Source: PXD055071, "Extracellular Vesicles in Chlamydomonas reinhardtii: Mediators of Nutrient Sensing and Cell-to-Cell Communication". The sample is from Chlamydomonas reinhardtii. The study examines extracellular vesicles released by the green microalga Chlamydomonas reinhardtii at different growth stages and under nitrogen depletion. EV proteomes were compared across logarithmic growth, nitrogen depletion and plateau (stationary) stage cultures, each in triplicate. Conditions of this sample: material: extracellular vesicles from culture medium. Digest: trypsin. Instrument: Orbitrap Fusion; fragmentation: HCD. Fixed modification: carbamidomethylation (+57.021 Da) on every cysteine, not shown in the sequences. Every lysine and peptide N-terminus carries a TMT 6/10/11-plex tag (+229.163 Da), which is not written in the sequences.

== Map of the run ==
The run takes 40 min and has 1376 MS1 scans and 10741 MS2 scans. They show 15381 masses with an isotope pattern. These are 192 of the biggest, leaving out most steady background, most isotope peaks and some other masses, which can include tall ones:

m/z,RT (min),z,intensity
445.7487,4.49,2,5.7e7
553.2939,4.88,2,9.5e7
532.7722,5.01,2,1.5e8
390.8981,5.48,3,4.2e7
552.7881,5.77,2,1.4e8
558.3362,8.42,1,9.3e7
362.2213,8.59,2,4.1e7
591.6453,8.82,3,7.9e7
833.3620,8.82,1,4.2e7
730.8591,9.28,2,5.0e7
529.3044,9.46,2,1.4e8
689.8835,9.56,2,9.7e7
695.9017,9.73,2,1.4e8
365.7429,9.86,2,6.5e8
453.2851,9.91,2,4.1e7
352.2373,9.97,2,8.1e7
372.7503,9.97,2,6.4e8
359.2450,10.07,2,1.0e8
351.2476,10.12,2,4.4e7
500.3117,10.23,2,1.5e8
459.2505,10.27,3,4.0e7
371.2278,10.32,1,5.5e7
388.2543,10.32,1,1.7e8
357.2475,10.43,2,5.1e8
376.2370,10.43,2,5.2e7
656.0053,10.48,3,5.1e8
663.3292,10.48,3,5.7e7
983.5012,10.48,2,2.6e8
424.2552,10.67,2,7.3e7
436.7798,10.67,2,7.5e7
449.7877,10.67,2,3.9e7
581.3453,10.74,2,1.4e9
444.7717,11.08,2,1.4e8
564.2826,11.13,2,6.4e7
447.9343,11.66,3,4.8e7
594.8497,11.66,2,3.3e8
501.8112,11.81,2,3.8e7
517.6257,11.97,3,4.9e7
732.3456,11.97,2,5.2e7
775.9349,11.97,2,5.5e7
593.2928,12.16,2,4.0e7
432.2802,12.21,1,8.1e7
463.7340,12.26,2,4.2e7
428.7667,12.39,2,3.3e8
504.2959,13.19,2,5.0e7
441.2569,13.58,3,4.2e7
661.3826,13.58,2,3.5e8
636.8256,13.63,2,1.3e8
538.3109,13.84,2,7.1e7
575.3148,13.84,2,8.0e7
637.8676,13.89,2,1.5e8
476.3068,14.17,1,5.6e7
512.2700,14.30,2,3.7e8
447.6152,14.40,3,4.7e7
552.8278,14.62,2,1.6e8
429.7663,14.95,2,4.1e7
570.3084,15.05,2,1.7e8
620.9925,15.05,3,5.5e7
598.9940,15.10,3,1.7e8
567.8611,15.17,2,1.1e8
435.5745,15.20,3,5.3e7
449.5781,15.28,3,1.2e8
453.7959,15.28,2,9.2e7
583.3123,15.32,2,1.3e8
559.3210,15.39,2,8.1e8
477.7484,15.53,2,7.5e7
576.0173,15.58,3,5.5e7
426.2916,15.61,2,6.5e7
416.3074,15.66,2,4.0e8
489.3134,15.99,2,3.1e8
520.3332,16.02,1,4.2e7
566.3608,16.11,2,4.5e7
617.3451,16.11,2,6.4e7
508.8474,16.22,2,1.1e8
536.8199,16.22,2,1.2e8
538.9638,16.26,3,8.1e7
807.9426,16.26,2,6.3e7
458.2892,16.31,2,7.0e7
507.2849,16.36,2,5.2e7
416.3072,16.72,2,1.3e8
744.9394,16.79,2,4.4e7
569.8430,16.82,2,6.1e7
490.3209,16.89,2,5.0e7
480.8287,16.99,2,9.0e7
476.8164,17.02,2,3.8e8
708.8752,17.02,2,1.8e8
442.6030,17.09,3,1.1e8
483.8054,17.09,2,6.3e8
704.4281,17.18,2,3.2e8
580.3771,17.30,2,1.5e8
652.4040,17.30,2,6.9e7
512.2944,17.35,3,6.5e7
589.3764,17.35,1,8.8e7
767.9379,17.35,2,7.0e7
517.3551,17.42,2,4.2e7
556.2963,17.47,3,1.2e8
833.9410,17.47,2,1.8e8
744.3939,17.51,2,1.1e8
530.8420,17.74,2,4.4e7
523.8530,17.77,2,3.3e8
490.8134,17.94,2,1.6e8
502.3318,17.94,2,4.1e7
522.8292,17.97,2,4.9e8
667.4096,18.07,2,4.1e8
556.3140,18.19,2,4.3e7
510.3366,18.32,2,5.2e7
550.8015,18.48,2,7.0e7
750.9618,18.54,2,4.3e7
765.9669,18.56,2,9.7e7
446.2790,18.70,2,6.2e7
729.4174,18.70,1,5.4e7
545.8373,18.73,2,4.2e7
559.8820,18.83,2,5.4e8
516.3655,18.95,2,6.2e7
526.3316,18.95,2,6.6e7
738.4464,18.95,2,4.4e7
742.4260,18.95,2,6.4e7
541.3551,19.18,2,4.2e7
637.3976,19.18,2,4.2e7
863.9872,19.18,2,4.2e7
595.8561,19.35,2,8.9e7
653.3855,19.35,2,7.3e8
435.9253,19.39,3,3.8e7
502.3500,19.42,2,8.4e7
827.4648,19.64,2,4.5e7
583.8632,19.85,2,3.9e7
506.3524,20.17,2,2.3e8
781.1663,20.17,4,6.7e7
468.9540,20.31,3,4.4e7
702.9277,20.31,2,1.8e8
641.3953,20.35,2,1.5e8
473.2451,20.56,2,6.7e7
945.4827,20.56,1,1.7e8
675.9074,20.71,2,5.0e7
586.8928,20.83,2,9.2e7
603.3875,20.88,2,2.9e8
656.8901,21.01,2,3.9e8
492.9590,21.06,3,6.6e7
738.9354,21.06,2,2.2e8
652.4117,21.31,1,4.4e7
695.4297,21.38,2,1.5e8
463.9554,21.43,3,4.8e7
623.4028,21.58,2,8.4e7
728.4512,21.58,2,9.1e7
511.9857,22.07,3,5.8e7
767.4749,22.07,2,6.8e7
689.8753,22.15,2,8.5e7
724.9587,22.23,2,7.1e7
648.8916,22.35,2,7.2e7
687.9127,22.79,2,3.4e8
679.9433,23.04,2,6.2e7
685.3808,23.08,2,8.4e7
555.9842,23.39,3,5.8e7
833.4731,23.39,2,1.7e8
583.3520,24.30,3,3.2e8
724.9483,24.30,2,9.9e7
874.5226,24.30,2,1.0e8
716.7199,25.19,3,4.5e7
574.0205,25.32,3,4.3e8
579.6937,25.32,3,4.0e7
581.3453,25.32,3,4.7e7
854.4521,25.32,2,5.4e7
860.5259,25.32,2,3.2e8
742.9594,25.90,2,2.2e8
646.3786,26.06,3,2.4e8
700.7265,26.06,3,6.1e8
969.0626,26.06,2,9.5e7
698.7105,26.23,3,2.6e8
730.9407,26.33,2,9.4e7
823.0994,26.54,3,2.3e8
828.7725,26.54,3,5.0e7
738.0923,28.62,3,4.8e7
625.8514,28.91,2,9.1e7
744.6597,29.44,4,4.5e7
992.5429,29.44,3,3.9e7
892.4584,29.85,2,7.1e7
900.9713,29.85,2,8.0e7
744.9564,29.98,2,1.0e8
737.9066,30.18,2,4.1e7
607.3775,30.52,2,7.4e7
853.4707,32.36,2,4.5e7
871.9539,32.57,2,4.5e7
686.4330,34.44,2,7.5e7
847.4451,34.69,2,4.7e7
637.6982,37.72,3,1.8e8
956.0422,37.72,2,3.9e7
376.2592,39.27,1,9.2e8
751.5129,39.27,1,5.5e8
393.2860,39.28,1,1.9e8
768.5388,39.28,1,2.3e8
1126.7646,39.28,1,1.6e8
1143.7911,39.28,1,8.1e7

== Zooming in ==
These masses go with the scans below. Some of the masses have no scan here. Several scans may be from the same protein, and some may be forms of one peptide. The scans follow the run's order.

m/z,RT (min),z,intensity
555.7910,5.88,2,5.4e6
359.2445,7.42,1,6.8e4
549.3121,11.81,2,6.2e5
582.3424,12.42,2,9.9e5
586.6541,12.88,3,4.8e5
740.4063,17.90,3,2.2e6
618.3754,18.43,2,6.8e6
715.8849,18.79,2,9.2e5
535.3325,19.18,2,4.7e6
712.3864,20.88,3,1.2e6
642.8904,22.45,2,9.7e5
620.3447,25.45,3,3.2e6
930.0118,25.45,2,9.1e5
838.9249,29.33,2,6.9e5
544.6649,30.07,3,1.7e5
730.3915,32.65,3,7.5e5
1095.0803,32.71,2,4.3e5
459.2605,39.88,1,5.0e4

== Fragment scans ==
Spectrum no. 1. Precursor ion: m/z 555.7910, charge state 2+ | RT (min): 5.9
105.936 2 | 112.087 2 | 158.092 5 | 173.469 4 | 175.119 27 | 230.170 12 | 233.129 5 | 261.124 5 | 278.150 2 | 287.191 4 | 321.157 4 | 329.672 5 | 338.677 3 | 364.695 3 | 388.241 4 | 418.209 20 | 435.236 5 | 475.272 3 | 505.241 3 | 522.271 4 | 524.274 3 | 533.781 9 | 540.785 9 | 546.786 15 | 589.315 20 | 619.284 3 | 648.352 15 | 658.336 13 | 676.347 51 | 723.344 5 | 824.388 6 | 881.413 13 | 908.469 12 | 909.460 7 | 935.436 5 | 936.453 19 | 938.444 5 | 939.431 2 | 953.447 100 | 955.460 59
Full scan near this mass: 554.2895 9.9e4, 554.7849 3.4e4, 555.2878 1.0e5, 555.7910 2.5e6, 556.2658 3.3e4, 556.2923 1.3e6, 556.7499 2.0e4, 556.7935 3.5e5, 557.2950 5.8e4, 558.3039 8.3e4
Peak identities: 175.119 (y1 +R), 435.236 (y3 +PY), 522.271 (y4 +S), 723.344 (y6 +SN), 824.388 (y7 +T), 287.191 (b1 +G), 388.241 (b2 +T), 475.272 (b3 +S), 589.315 (b4 +N), 676.347 (b5 +S), 936.453 (b7 +PY), 158.092 (y1-NH3), 321.157 (y2-NH3), 418.209 (y3-NH3), 505.241 (y4-NH3), 619.284 (y5-NH3), 658.336 (b5-H2O), 648.352 (a5), 908.469 (a7), 546.786 (precursor-H2O++), 233.129 (internal-PY-CO), 261.124 (internal-PY), 112.087 (R-NH3 immonium), 230.170 (tag ion)
Assignment: GTSNSPYR (fairly confident)

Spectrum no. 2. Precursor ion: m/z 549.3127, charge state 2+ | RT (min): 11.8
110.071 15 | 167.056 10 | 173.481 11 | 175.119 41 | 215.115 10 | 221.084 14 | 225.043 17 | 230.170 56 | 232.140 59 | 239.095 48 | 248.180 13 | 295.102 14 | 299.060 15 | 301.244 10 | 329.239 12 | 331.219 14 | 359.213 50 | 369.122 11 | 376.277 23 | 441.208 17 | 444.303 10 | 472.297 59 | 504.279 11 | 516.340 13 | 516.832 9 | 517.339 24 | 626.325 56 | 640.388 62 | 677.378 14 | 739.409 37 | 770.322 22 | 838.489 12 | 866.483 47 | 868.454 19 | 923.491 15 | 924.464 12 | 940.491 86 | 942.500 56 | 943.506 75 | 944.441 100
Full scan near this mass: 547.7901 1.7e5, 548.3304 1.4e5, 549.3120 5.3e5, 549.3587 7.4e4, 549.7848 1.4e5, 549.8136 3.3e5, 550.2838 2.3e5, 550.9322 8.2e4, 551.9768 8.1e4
Peak identities: 175.119 (y1 +R), 232.140 (y2 +G), 626.325 (y6), 739.409 (y7 +L), 359.213 (b1 +E), 472.297 (b2 +L), 640.388 (b4 +PA), 866.483 (b6 +PE), 215.115 (y2-NH3), 441.208 (y4-NH3), 331.219 (a1), 444.303 (a2), 838.489 (a6), 230.170 (tag ion)
Assignment: ELPAPEGR (confident)

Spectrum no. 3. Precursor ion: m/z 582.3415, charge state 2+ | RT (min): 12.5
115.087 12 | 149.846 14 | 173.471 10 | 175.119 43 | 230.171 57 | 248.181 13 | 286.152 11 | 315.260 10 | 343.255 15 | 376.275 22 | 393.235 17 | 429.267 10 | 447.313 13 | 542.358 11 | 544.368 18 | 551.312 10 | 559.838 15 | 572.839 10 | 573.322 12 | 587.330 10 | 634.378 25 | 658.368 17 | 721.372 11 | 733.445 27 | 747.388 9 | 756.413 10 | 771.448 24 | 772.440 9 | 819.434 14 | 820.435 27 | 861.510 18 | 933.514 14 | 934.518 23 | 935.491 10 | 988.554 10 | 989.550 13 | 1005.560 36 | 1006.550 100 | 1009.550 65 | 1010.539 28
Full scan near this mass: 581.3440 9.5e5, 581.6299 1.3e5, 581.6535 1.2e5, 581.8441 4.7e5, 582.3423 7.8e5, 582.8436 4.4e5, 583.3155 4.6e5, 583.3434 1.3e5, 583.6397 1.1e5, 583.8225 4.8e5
Peak identities: 175.119 (y1 +R), 587.330 (y5), 658.368 (y6 +A), 771.448 (y7 +I), 393.235 (b1 +Y), 634.378 (b4 +IAG), 733.445 (b5 +V), 861.510 (b6 +Q), 286.152 (y2-NH3), 230.171 (tag ion)
Assignment: YIAGVQQR (confident)

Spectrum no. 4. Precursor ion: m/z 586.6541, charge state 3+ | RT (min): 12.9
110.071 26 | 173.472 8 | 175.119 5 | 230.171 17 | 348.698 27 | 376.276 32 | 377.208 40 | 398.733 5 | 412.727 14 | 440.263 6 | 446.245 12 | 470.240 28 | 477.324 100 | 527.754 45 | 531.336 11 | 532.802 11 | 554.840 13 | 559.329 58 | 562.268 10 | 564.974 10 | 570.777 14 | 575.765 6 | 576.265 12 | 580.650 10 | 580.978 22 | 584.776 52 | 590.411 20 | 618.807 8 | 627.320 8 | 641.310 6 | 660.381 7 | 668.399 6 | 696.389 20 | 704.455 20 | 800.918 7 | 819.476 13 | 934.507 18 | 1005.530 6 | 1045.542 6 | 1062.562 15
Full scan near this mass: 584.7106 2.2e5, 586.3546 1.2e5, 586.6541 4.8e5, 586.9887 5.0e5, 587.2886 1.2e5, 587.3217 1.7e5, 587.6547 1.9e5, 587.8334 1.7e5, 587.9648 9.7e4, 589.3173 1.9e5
Peak identities: 376.276 (y1 +K), 477.324 (y2 +T), 590.411 (y3 +I), 704.455 (y4 +N), 819.476 (y5 +D), 934.507 (y6 +D), 1062.562 (y8 +GA), 446.245 (b2 +DT), 559.329 (b3 +L), 696.389 (b4 +H), 348.698 (b4++), 377.208 (b5++ +G), 412.727 (b6++ +A), 470.240 (b7++ +D), 527.754 (b8++ +D), 584.776 (b9++ +N), 1045.542 (y8-NH3), 575.765 (b9-H2O++), 576.265 (b9-NH3++), 531.336 (a3), 580.650 (precursor-H2O+++), 580.978 (precursor-NH3+++), 110.071 (H immonium), 230.171 (tag ion)
Assignment: DTLHGADDNITK (confident)

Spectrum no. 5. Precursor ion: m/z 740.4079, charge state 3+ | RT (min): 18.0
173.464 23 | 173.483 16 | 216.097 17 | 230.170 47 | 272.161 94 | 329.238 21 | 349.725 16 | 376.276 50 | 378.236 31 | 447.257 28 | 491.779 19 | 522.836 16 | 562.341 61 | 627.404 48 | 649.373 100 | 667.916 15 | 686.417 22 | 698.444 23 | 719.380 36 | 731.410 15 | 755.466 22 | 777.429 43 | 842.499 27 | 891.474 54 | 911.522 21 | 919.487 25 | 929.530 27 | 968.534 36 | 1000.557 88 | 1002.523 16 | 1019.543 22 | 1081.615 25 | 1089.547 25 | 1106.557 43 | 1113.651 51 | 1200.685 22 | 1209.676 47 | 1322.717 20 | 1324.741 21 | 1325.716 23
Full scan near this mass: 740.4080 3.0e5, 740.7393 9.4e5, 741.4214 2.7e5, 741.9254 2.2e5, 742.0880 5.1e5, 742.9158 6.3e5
Peak identities: 376.276 (y1 +K), 562.341 (y3 +GE), 649.373 (y4 +S), 777.429 (y5 +Q), 891.474 (y6 +N), 1019.543 (y7 +Q), 1106.557 (y8 +S), 329.238 (b1 +V), 627.404 (b4 +LGQ), 698.444 (b5 +A), 755.466 (b6 +G), 842.499 (b7 +S), 929.530 (b8 +S), 1000.557 (b9 +A), 1113.651 (b10 +L), 1200.685 (b11 +S), 1002.523 (y7-NH3), 1089.547 (y8-NH3), 911.522 (b8-H2O), 216.097 (internal-SQ), 272.161 (internal-SAL), 230.170 (tag ion)
Assignment: VLGQAGSSALSQNQSGEK (confident)

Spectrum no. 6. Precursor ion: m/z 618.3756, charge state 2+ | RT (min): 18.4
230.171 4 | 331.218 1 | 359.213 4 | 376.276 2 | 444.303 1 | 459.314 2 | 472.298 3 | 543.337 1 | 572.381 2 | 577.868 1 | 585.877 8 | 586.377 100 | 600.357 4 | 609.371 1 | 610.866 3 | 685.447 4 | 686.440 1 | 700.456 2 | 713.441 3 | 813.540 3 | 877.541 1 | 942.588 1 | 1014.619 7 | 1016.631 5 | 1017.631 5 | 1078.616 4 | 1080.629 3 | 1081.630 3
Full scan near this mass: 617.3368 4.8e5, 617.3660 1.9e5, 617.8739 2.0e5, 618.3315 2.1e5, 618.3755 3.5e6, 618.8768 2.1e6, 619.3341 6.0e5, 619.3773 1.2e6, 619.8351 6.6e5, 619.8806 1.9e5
Peak identities: 376.276 (y1 +K), 877.541 (y6), 359.213 (b1 +E), 472.298 (b2 +I), 543.337 (b3 +A), 713.441 (b5 +LG), 459.314 (y2-CH4SO), 700.456 (y5-CH4SO), 813.540 (y6-CH4SO), 331.218 (a1), 444.303 (a2), 685.447 (a5), 586.377 (precursor-CH4SO++), 609.371 (precursor-H2O++), 230.171 (tag ion)
Assignment: EIALGM[Oxidation]K (fairly confident)

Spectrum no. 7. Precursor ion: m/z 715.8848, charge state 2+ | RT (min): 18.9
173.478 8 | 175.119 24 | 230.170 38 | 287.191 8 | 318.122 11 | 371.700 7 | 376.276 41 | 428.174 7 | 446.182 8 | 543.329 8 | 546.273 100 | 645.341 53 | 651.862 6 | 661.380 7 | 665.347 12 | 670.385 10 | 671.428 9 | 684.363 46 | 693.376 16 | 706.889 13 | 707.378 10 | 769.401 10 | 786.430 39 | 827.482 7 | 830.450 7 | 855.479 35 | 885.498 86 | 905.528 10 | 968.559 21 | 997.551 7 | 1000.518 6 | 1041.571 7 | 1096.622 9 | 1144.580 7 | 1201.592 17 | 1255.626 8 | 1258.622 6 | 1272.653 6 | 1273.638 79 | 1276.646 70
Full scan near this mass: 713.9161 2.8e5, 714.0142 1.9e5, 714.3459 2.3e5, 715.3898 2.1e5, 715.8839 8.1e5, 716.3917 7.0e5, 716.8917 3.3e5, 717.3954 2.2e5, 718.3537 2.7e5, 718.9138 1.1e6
Peak identities: 175.119 (y1 +R), 786.430 (y6), 885.498 (y7 +V), 1000.518 (y8 +D), 1144.580 (y10 +GS), 287.191 (b1 +G), 546.273 (b4 +GSD), 645.341 (b5 +V), 855.479 (b7 +PL), 968.559 (b8 +L), 1096.622 (b9 +Q), 318.122 (y2-NH3), 446.182 (y3-NH3), 769.401 (y6-NH3), 827.482 (a7), 707.378 (precursor-NH3++), 230.170 (tag ion)
Assignment: GGSDVPLLQCR (confident)

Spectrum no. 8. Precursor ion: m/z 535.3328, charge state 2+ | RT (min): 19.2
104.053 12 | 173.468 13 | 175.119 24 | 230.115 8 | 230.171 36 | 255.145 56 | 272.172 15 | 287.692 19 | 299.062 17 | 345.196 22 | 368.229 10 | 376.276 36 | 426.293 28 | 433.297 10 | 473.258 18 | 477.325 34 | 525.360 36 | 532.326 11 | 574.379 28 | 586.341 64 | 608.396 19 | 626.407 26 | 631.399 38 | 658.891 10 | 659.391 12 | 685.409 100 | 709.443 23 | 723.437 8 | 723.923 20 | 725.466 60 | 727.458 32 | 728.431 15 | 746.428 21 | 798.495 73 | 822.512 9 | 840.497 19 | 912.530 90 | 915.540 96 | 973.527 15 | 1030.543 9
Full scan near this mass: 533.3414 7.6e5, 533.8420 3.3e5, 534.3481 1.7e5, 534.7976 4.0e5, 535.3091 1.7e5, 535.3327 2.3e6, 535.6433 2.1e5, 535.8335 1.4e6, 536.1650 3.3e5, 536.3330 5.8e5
Peak identities: 175.119 (y1 +R), 272.172 (y2 +P), 725.466 (y7), 345.196 (b1 +D), 473.258 (b3 +GA), 586.341 (b4 +L), 685.409 (b5 +V), 798.495 (b6 +L), 255.145 (y2-NH3), 368.229 (y3-NH3), 230.171 (tag ion)
Assignment: DGALVLPR (confident)

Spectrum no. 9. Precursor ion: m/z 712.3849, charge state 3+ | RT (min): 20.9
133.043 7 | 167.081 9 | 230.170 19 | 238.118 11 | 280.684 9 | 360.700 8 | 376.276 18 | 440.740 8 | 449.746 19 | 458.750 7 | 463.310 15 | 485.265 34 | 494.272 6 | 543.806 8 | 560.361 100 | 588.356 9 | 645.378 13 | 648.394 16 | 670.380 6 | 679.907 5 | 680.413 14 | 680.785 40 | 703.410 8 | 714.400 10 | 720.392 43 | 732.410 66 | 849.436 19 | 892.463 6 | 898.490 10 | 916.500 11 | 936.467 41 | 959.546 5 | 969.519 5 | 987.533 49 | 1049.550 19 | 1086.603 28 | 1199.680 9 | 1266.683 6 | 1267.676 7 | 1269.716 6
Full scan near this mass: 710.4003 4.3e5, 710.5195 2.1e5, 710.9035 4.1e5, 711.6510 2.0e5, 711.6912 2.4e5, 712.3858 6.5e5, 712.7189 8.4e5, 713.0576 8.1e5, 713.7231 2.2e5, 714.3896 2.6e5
Peak identities: 376.276 (y1 +K), 463.310 (y2 +S), 560.361 (y3 +P), 280.684 (y3++), 720.392 (y4 +C), 360.700 (y4++), 849.436 (y5 +E), 936.467 (y6 +S), 1049.550 (y7 +L), 588.356 (b4), 645.378 (b5 +G), 732.410 (b6 +S), 916.500 (b8 +PS), 987.533 (b9 +A), 1086.603 (b10 +V), 1199.680 (b11 +L), 714.400 (b6-H2O), 898.490 (b8-H2O), 969.519 (b9-H2O), 133.043 (C(cam) immonium), 230.170 (tag ion)
Assignment: VTSAGSPSAVLSECPSK (confident)

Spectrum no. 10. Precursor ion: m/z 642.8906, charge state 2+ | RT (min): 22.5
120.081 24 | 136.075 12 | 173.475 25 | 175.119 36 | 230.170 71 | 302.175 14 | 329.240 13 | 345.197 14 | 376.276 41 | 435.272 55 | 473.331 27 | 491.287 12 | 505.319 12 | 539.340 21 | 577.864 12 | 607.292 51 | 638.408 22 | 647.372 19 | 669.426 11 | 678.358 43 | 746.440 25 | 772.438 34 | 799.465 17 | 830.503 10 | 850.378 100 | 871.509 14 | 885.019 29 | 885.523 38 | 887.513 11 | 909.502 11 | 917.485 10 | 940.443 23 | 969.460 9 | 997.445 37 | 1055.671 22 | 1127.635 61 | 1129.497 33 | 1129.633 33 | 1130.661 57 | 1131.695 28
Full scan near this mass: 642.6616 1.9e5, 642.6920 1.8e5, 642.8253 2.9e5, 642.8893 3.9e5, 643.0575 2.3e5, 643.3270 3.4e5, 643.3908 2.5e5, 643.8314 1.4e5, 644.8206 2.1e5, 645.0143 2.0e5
Peak identities: 376.276 (y1 +K), 539.340 (y2 +Y), 638.408 (y3 +V), 491.287 (b3 +GGF), 647.372 (b5 +GV), 746.440 (b6 +V), 909.502 (b7 +Y), 120.081 (F immonium), 136.075 (Y immonium), 230.170 (tag ion)
Assignment: GGFGVVYK (confident)

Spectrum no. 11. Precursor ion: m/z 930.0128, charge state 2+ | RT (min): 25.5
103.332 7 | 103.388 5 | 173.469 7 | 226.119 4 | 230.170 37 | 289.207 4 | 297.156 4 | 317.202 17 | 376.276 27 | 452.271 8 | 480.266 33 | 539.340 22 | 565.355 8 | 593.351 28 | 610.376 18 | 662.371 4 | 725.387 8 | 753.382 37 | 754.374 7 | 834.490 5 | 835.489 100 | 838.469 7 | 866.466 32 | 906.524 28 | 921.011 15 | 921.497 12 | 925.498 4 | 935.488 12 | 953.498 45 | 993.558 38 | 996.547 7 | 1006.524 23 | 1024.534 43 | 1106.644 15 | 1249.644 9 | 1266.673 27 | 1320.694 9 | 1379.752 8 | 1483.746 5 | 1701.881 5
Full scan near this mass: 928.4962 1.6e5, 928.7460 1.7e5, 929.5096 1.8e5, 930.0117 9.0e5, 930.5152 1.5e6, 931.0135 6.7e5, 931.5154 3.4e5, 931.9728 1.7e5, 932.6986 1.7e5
Peak identities: 376.276 (y1 +K), 539.340 (y2 +Y), 610.376 (y3 +A), 835.489 (y5 +PQ), 906.524 (y6 +A), 993.558 (y7 +S), 1106.644 (y8 +L), 1266.673 (y9 +C), 1379.752 (y10 +I), 317.202 (b1 +S), 480.266 (b2 +Y), 593.351 (b3 +I), 753.382 (b4 +C), 866.466 (b5 +L), 953.498 (b6 +S), 1024.534 (b7 +A), 1249.644 (b9 +PQ), 1320.694 (b10 +A), 1483.746 (b11 +Y), 935.488 (b6-H2O), 1006.524 (b7-H2O), 289.207 (a1), 452.271 (a2), 565.355 (a3), 725.387 (a4), 838.469 (a5), 925.498 (a6), 996.547 (a7), 921.011 (precursor-H2O++), 921.497 (precursor-NH3++), 226.119 (internal-PQ), 297.156 (internal-APQ), 230.170 (tag ion)
Assignment: SYICLSAPQAYK (confident)

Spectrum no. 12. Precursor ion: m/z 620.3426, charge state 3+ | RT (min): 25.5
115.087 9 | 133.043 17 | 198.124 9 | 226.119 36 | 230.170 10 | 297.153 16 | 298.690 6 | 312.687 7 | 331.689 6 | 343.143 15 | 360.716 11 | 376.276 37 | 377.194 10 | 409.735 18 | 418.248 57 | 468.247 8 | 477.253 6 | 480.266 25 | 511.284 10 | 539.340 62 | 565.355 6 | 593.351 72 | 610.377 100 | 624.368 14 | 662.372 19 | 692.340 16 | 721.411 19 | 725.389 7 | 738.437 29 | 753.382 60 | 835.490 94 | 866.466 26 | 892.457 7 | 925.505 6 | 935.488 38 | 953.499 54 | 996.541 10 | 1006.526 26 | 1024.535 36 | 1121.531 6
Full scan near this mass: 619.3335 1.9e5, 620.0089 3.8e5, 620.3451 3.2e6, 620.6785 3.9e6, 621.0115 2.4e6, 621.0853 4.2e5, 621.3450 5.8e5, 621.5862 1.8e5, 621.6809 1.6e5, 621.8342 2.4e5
The same neutral mass as scan 11, in a different charge state and at about the same time. Recurring here: that scan's b4, b5, b6, b7, y1, y2, y3 and y5.
Peak identities: 376.276 (y1 +K), 539.340 (y2 +Y), 610.377 (y3 +A), 738.437 (y4 +Q), 835.490 (y5 +P), 418.248 (y5++), 480.266 (b2 +SY), 593.351 (b3 +I), 753.382 (b4 +C), 866.466 (b5 +L), 953.499 (b6 +S), 1024.535 (b7 +A), 721.411 (y4-NH3), 409.735 (y5-NH3++), 935.488 (b6-H2O), 1006.526 (b7-H2O), 565.355 (a3), 725.389 (a4), 925.505 (a6), 996.541 (a7), 198.124 (internal-PQ-CO), 226.119 (internal-PQ), 133.043 (C(cam) immonium), 230.170 (tag ion)
Assignment: SYICLSAPQAYK (confident)

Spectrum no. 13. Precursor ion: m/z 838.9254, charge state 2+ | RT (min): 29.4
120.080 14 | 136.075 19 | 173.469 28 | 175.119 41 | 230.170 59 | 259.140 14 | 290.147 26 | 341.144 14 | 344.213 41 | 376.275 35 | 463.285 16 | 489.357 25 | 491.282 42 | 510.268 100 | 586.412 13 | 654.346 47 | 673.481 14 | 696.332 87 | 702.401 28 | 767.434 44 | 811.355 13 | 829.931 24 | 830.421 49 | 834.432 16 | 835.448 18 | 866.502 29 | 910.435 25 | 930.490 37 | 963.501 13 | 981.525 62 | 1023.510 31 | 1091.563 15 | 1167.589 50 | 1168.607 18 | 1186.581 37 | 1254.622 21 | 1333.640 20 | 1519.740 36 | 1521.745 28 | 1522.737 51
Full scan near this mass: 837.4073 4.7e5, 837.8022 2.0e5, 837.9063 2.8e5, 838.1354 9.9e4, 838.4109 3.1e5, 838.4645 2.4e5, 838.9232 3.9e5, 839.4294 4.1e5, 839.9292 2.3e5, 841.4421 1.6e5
Peak identities: 175.119 (y1 +R), 510.268 (y4 +SFT), 696.332 (y6 +AD), 811.355 (y7 +D), 910.435 (y8 +V), 1023.510 (y9 +L), 1186.581 (y10 +Y), 1333.640 (y11 +F), 344.213 (b1 +N), 491.282 (b2 +F), 654.346 (b3 +Y), 767.434 (b4 +L), 866.502 (b5 +V), 981.525 (b6 +D), 1167.589 (b8 +AD), 1254.622 (b9 +S), 259.140 (y2-NH3), 463.285 (a2), 829.931 (precursor-H2O++), 830.421 (precursor-NH3++), 120.080 (F immonium), 136.075 (Y immonium), 230.170 (tag ion)
Assignment: NFYLVDADSFTR (confident)

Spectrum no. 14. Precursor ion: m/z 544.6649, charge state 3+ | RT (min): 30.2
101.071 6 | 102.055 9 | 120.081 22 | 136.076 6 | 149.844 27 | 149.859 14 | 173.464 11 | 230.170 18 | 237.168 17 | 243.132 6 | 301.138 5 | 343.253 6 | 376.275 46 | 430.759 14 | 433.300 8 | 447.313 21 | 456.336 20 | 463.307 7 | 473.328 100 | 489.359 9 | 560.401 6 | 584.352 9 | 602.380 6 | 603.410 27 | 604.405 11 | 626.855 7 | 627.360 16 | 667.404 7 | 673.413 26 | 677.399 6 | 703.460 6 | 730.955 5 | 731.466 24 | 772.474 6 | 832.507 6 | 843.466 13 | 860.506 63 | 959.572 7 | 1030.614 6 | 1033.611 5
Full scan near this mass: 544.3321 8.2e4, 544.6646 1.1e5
Peak identities: 376.275 (y1 +K), 473.328 (y2 +P), 237.168 (y2++), 602.380 (y3 +E), 673.413 (y4 +A), 772.474 (y5 +V), 343.253 (b1 +I), 456.336 (b2 +L), 603.410 (b3 +F), 731.466 (b4 +Q), 860.506 (b5 +E), 959.572 (b6 +V), 1030.614 (b7 +A), 584.352 (y3-H2O), 843.466 (b5-NH3), 832.507 (a5), 101.071 (Q immonium), 102.055 (E immonium), 120.081 (F immonium), 230.170 (tag ion)
Assignment: ILFQEVAEPK (confident)

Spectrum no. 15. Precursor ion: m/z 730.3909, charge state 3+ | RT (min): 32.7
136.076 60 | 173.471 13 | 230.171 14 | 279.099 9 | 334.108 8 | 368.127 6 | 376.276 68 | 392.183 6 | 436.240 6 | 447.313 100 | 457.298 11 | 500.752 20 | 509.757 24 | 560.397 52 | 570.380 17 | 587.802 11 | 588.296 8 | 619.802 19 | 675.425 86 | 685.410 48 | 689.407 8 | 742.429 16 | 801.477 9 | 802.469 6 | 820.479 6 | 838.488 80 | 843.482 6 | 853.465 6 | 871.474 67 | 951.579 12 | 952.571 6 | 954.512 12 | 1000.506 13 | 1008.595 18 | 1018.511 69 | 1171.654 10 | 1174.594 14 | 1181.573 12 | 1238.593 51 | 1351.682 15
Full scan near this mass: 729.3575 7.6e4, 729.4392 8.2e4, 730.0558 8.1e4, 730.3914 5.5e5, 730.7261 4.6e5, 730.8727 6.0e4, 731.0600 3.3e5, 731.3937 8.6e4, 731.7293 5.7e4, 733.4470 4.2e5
Peak identities: 376.276 (y1 +K), 447.313 (y2 +A), 560.397 (y3 +L), 675.425 (y4 +D), 838.488 (y5 +Y), 951.579 (y6 +L), 1008.595 (y7 +G), 1171.654 (y8 +Y), 457.298 (b2 +IN), 570.380 (b3 +L), 685.410 (b4 +D), 742.429 (b5 +G), 871.474 (b6 +E), 1018.511 (b7 +M[Oxidation]), 1181.573 (b8 +Y), 1238.593 (b9 +G), 1351.682 (b10 +L), 820.479 (y5-H2O), 853.465 (b6-H2O), 954.512 (b7-CH4SO), 1000.506 (b7-H2O), 1174.594 (b9-CH4SO), 843.482 (a6), 279.099 (internal-YD), 334.108 (internal-GEM[Oxidation]), 368.127 (internal-M[Oxidation]YG), 392.183 (internal-LYD), 136.076 (Y immonium), 230.171 (tag ion)
Assignment: INLDGEM[Oxidation]YGLYDLAK (confident)

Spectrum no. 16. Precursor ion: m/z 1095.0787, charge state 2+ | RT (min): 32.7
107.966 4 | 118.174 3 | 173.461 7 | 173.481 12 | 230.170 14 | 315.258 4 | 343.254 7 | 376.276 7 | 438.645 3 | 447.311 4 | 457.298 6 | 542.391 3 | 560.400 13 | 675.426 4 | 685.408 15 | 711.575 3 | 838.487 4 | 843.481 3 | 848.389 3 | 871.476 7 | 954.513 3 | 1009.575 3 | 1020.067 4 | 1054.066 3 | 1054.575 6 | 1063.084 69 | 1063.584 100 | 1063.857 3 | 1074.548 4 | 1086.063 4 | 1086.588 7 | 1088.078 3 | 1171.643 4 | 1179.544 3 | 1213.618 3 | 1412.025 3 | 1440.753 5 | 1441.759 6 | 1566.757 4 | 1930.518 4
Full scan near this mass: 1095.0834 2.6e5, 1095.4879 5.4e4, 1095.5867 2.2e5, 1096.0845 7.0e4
The same neutral mass as scan 15, at another charge and at about the same time. The peaks in common include scan 15's b4, b6, y1, y2, y3, y4, y5 and y8.
Peak identities: 376.276 (y1 +K), 447.311 (y2 +A), 560.400 (y3 +L), 675.426 (y4 +D), 838.487 (y5 +Y), 1171.643 (y8 +YGL), 343.254 (b1 +I), 457.298 (b2 +N), 685.408 (b4 +LD), 871.476 (b6 +GE), 1440.753 (y11-CH4SO), 954.513 (b7-CH4SO), 315.258 (a1), 542.391 (a3), 843.481 (a6), 1063.084 (precursor-CH4SO++), 1086.063 (precursor-H2O++), 230.170 (tag ion), 1063.584 (precursor-CH4SO++ 13C), 1441.759 (y11-CH4SO 13C)
Assignment: INLDGEM[Oxidation]YGLYDLAK (confident)

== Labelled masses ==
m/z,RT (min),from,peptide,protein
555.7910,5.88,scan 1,GTSNSPYR,Pherophorin domain-containing protein (A0A2K3CT33)
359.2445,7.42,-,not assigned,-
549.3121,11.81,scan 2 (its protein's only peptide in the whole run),ELPAPEGR,MYND-type domain-containing protein (A0A2K3CSB4) (rests on one peptide)
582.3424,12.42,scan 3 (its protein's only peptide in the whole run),YIAGVQQR,Proteasome subunit alpha type (A8HQI6) (rests on one peptide)
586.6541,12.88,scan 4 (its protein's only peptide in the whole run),DTLHGADDNITK,t-SNARE coiled-coil homology domain-containing protein (A0A2K3D037) (rests on one peptide)
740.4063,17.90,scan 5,VLGQAGSSALSQNQSGEK,Protein kinase domain-containing protein (A0A2K3CZC6)
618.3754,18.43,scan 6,EIALGM[Oxidation]K,Protein kinase domain-containing protein (A0A2K3CZC6)
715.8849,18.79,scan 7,GGSDVPLLQCR,SRCR domain-containing protein (A0A2K3DU40)
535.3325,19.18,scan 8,DGALVLPR,Pherophorin domain-containing protein (A0A2K3CT33)
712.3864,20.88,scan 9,VTSAGSPSAVLSECPSK,SRCR domain-containing protein (A0A2K3DU40)
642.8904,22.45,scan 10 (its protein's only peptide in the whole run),GGFGVVYK,Protein kinase domain-containing protein (A0A2K3CTS3) (rests on one peptide)
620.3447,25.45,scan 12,SYICLSAPQAYK,Peptidase M11 gametolysin domain-containing protein (A8J363)
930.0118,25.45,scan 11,SYICLSAPQAYK,Peptidase M11 gametolysin domain-containing protein (A8J363)
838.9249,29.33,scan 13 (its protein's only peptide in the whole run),NFYLVDADSFTR,RIB72 protein (Q8LKK4) (rests on one peptide)
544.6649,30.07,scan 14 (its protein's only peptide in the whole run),ILFQEVAEPK,Putative rRNA methyltransferase (A0A2K3D4Q6) (rests on one peptide)
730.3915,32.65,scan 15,INLDGEM[Oxidation]YGLYDLAK,Peptidase M11 gametolysin domain-containing protein (A8J363)
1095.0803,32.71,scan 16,INLDGEM[Oxidation]YGLYDLAK,Peptidase M11 gametolysin domain-containing protein (A8J363)
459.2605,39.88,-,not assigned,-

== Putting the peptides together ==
- Scans 1 and 8: 2 peptides of Pherophorin domain-containing protein (CHLRE_16g654600v5, A0A2K3CT33). These scans cover residues 95-102 and 2819-2826 of its 3188 residues.
- Scans 5 and 6: 2 peptides of Protein kinase domain-containing protein (CHLRE_13g566450v5, A0A2K3CZC6). These scans cover residues 62-79 and 351-357 of its 539 residues.
- Scans 7 and 9: 2 peptides of SRCR domain-containing protein (CHLRE_04g219050v5, A0A2K3DU40). These scans cover residues 817-827 and 1820-1836 of its 2658 residues.
- Scans 11, 12, 15 and 16: 2 peptides of Peptidase M11 gametolysin domain-containing protein (CHLRE_03g144564v5, A8J363). These scans cover residues 333-347 and 475-486 of its 756 residues.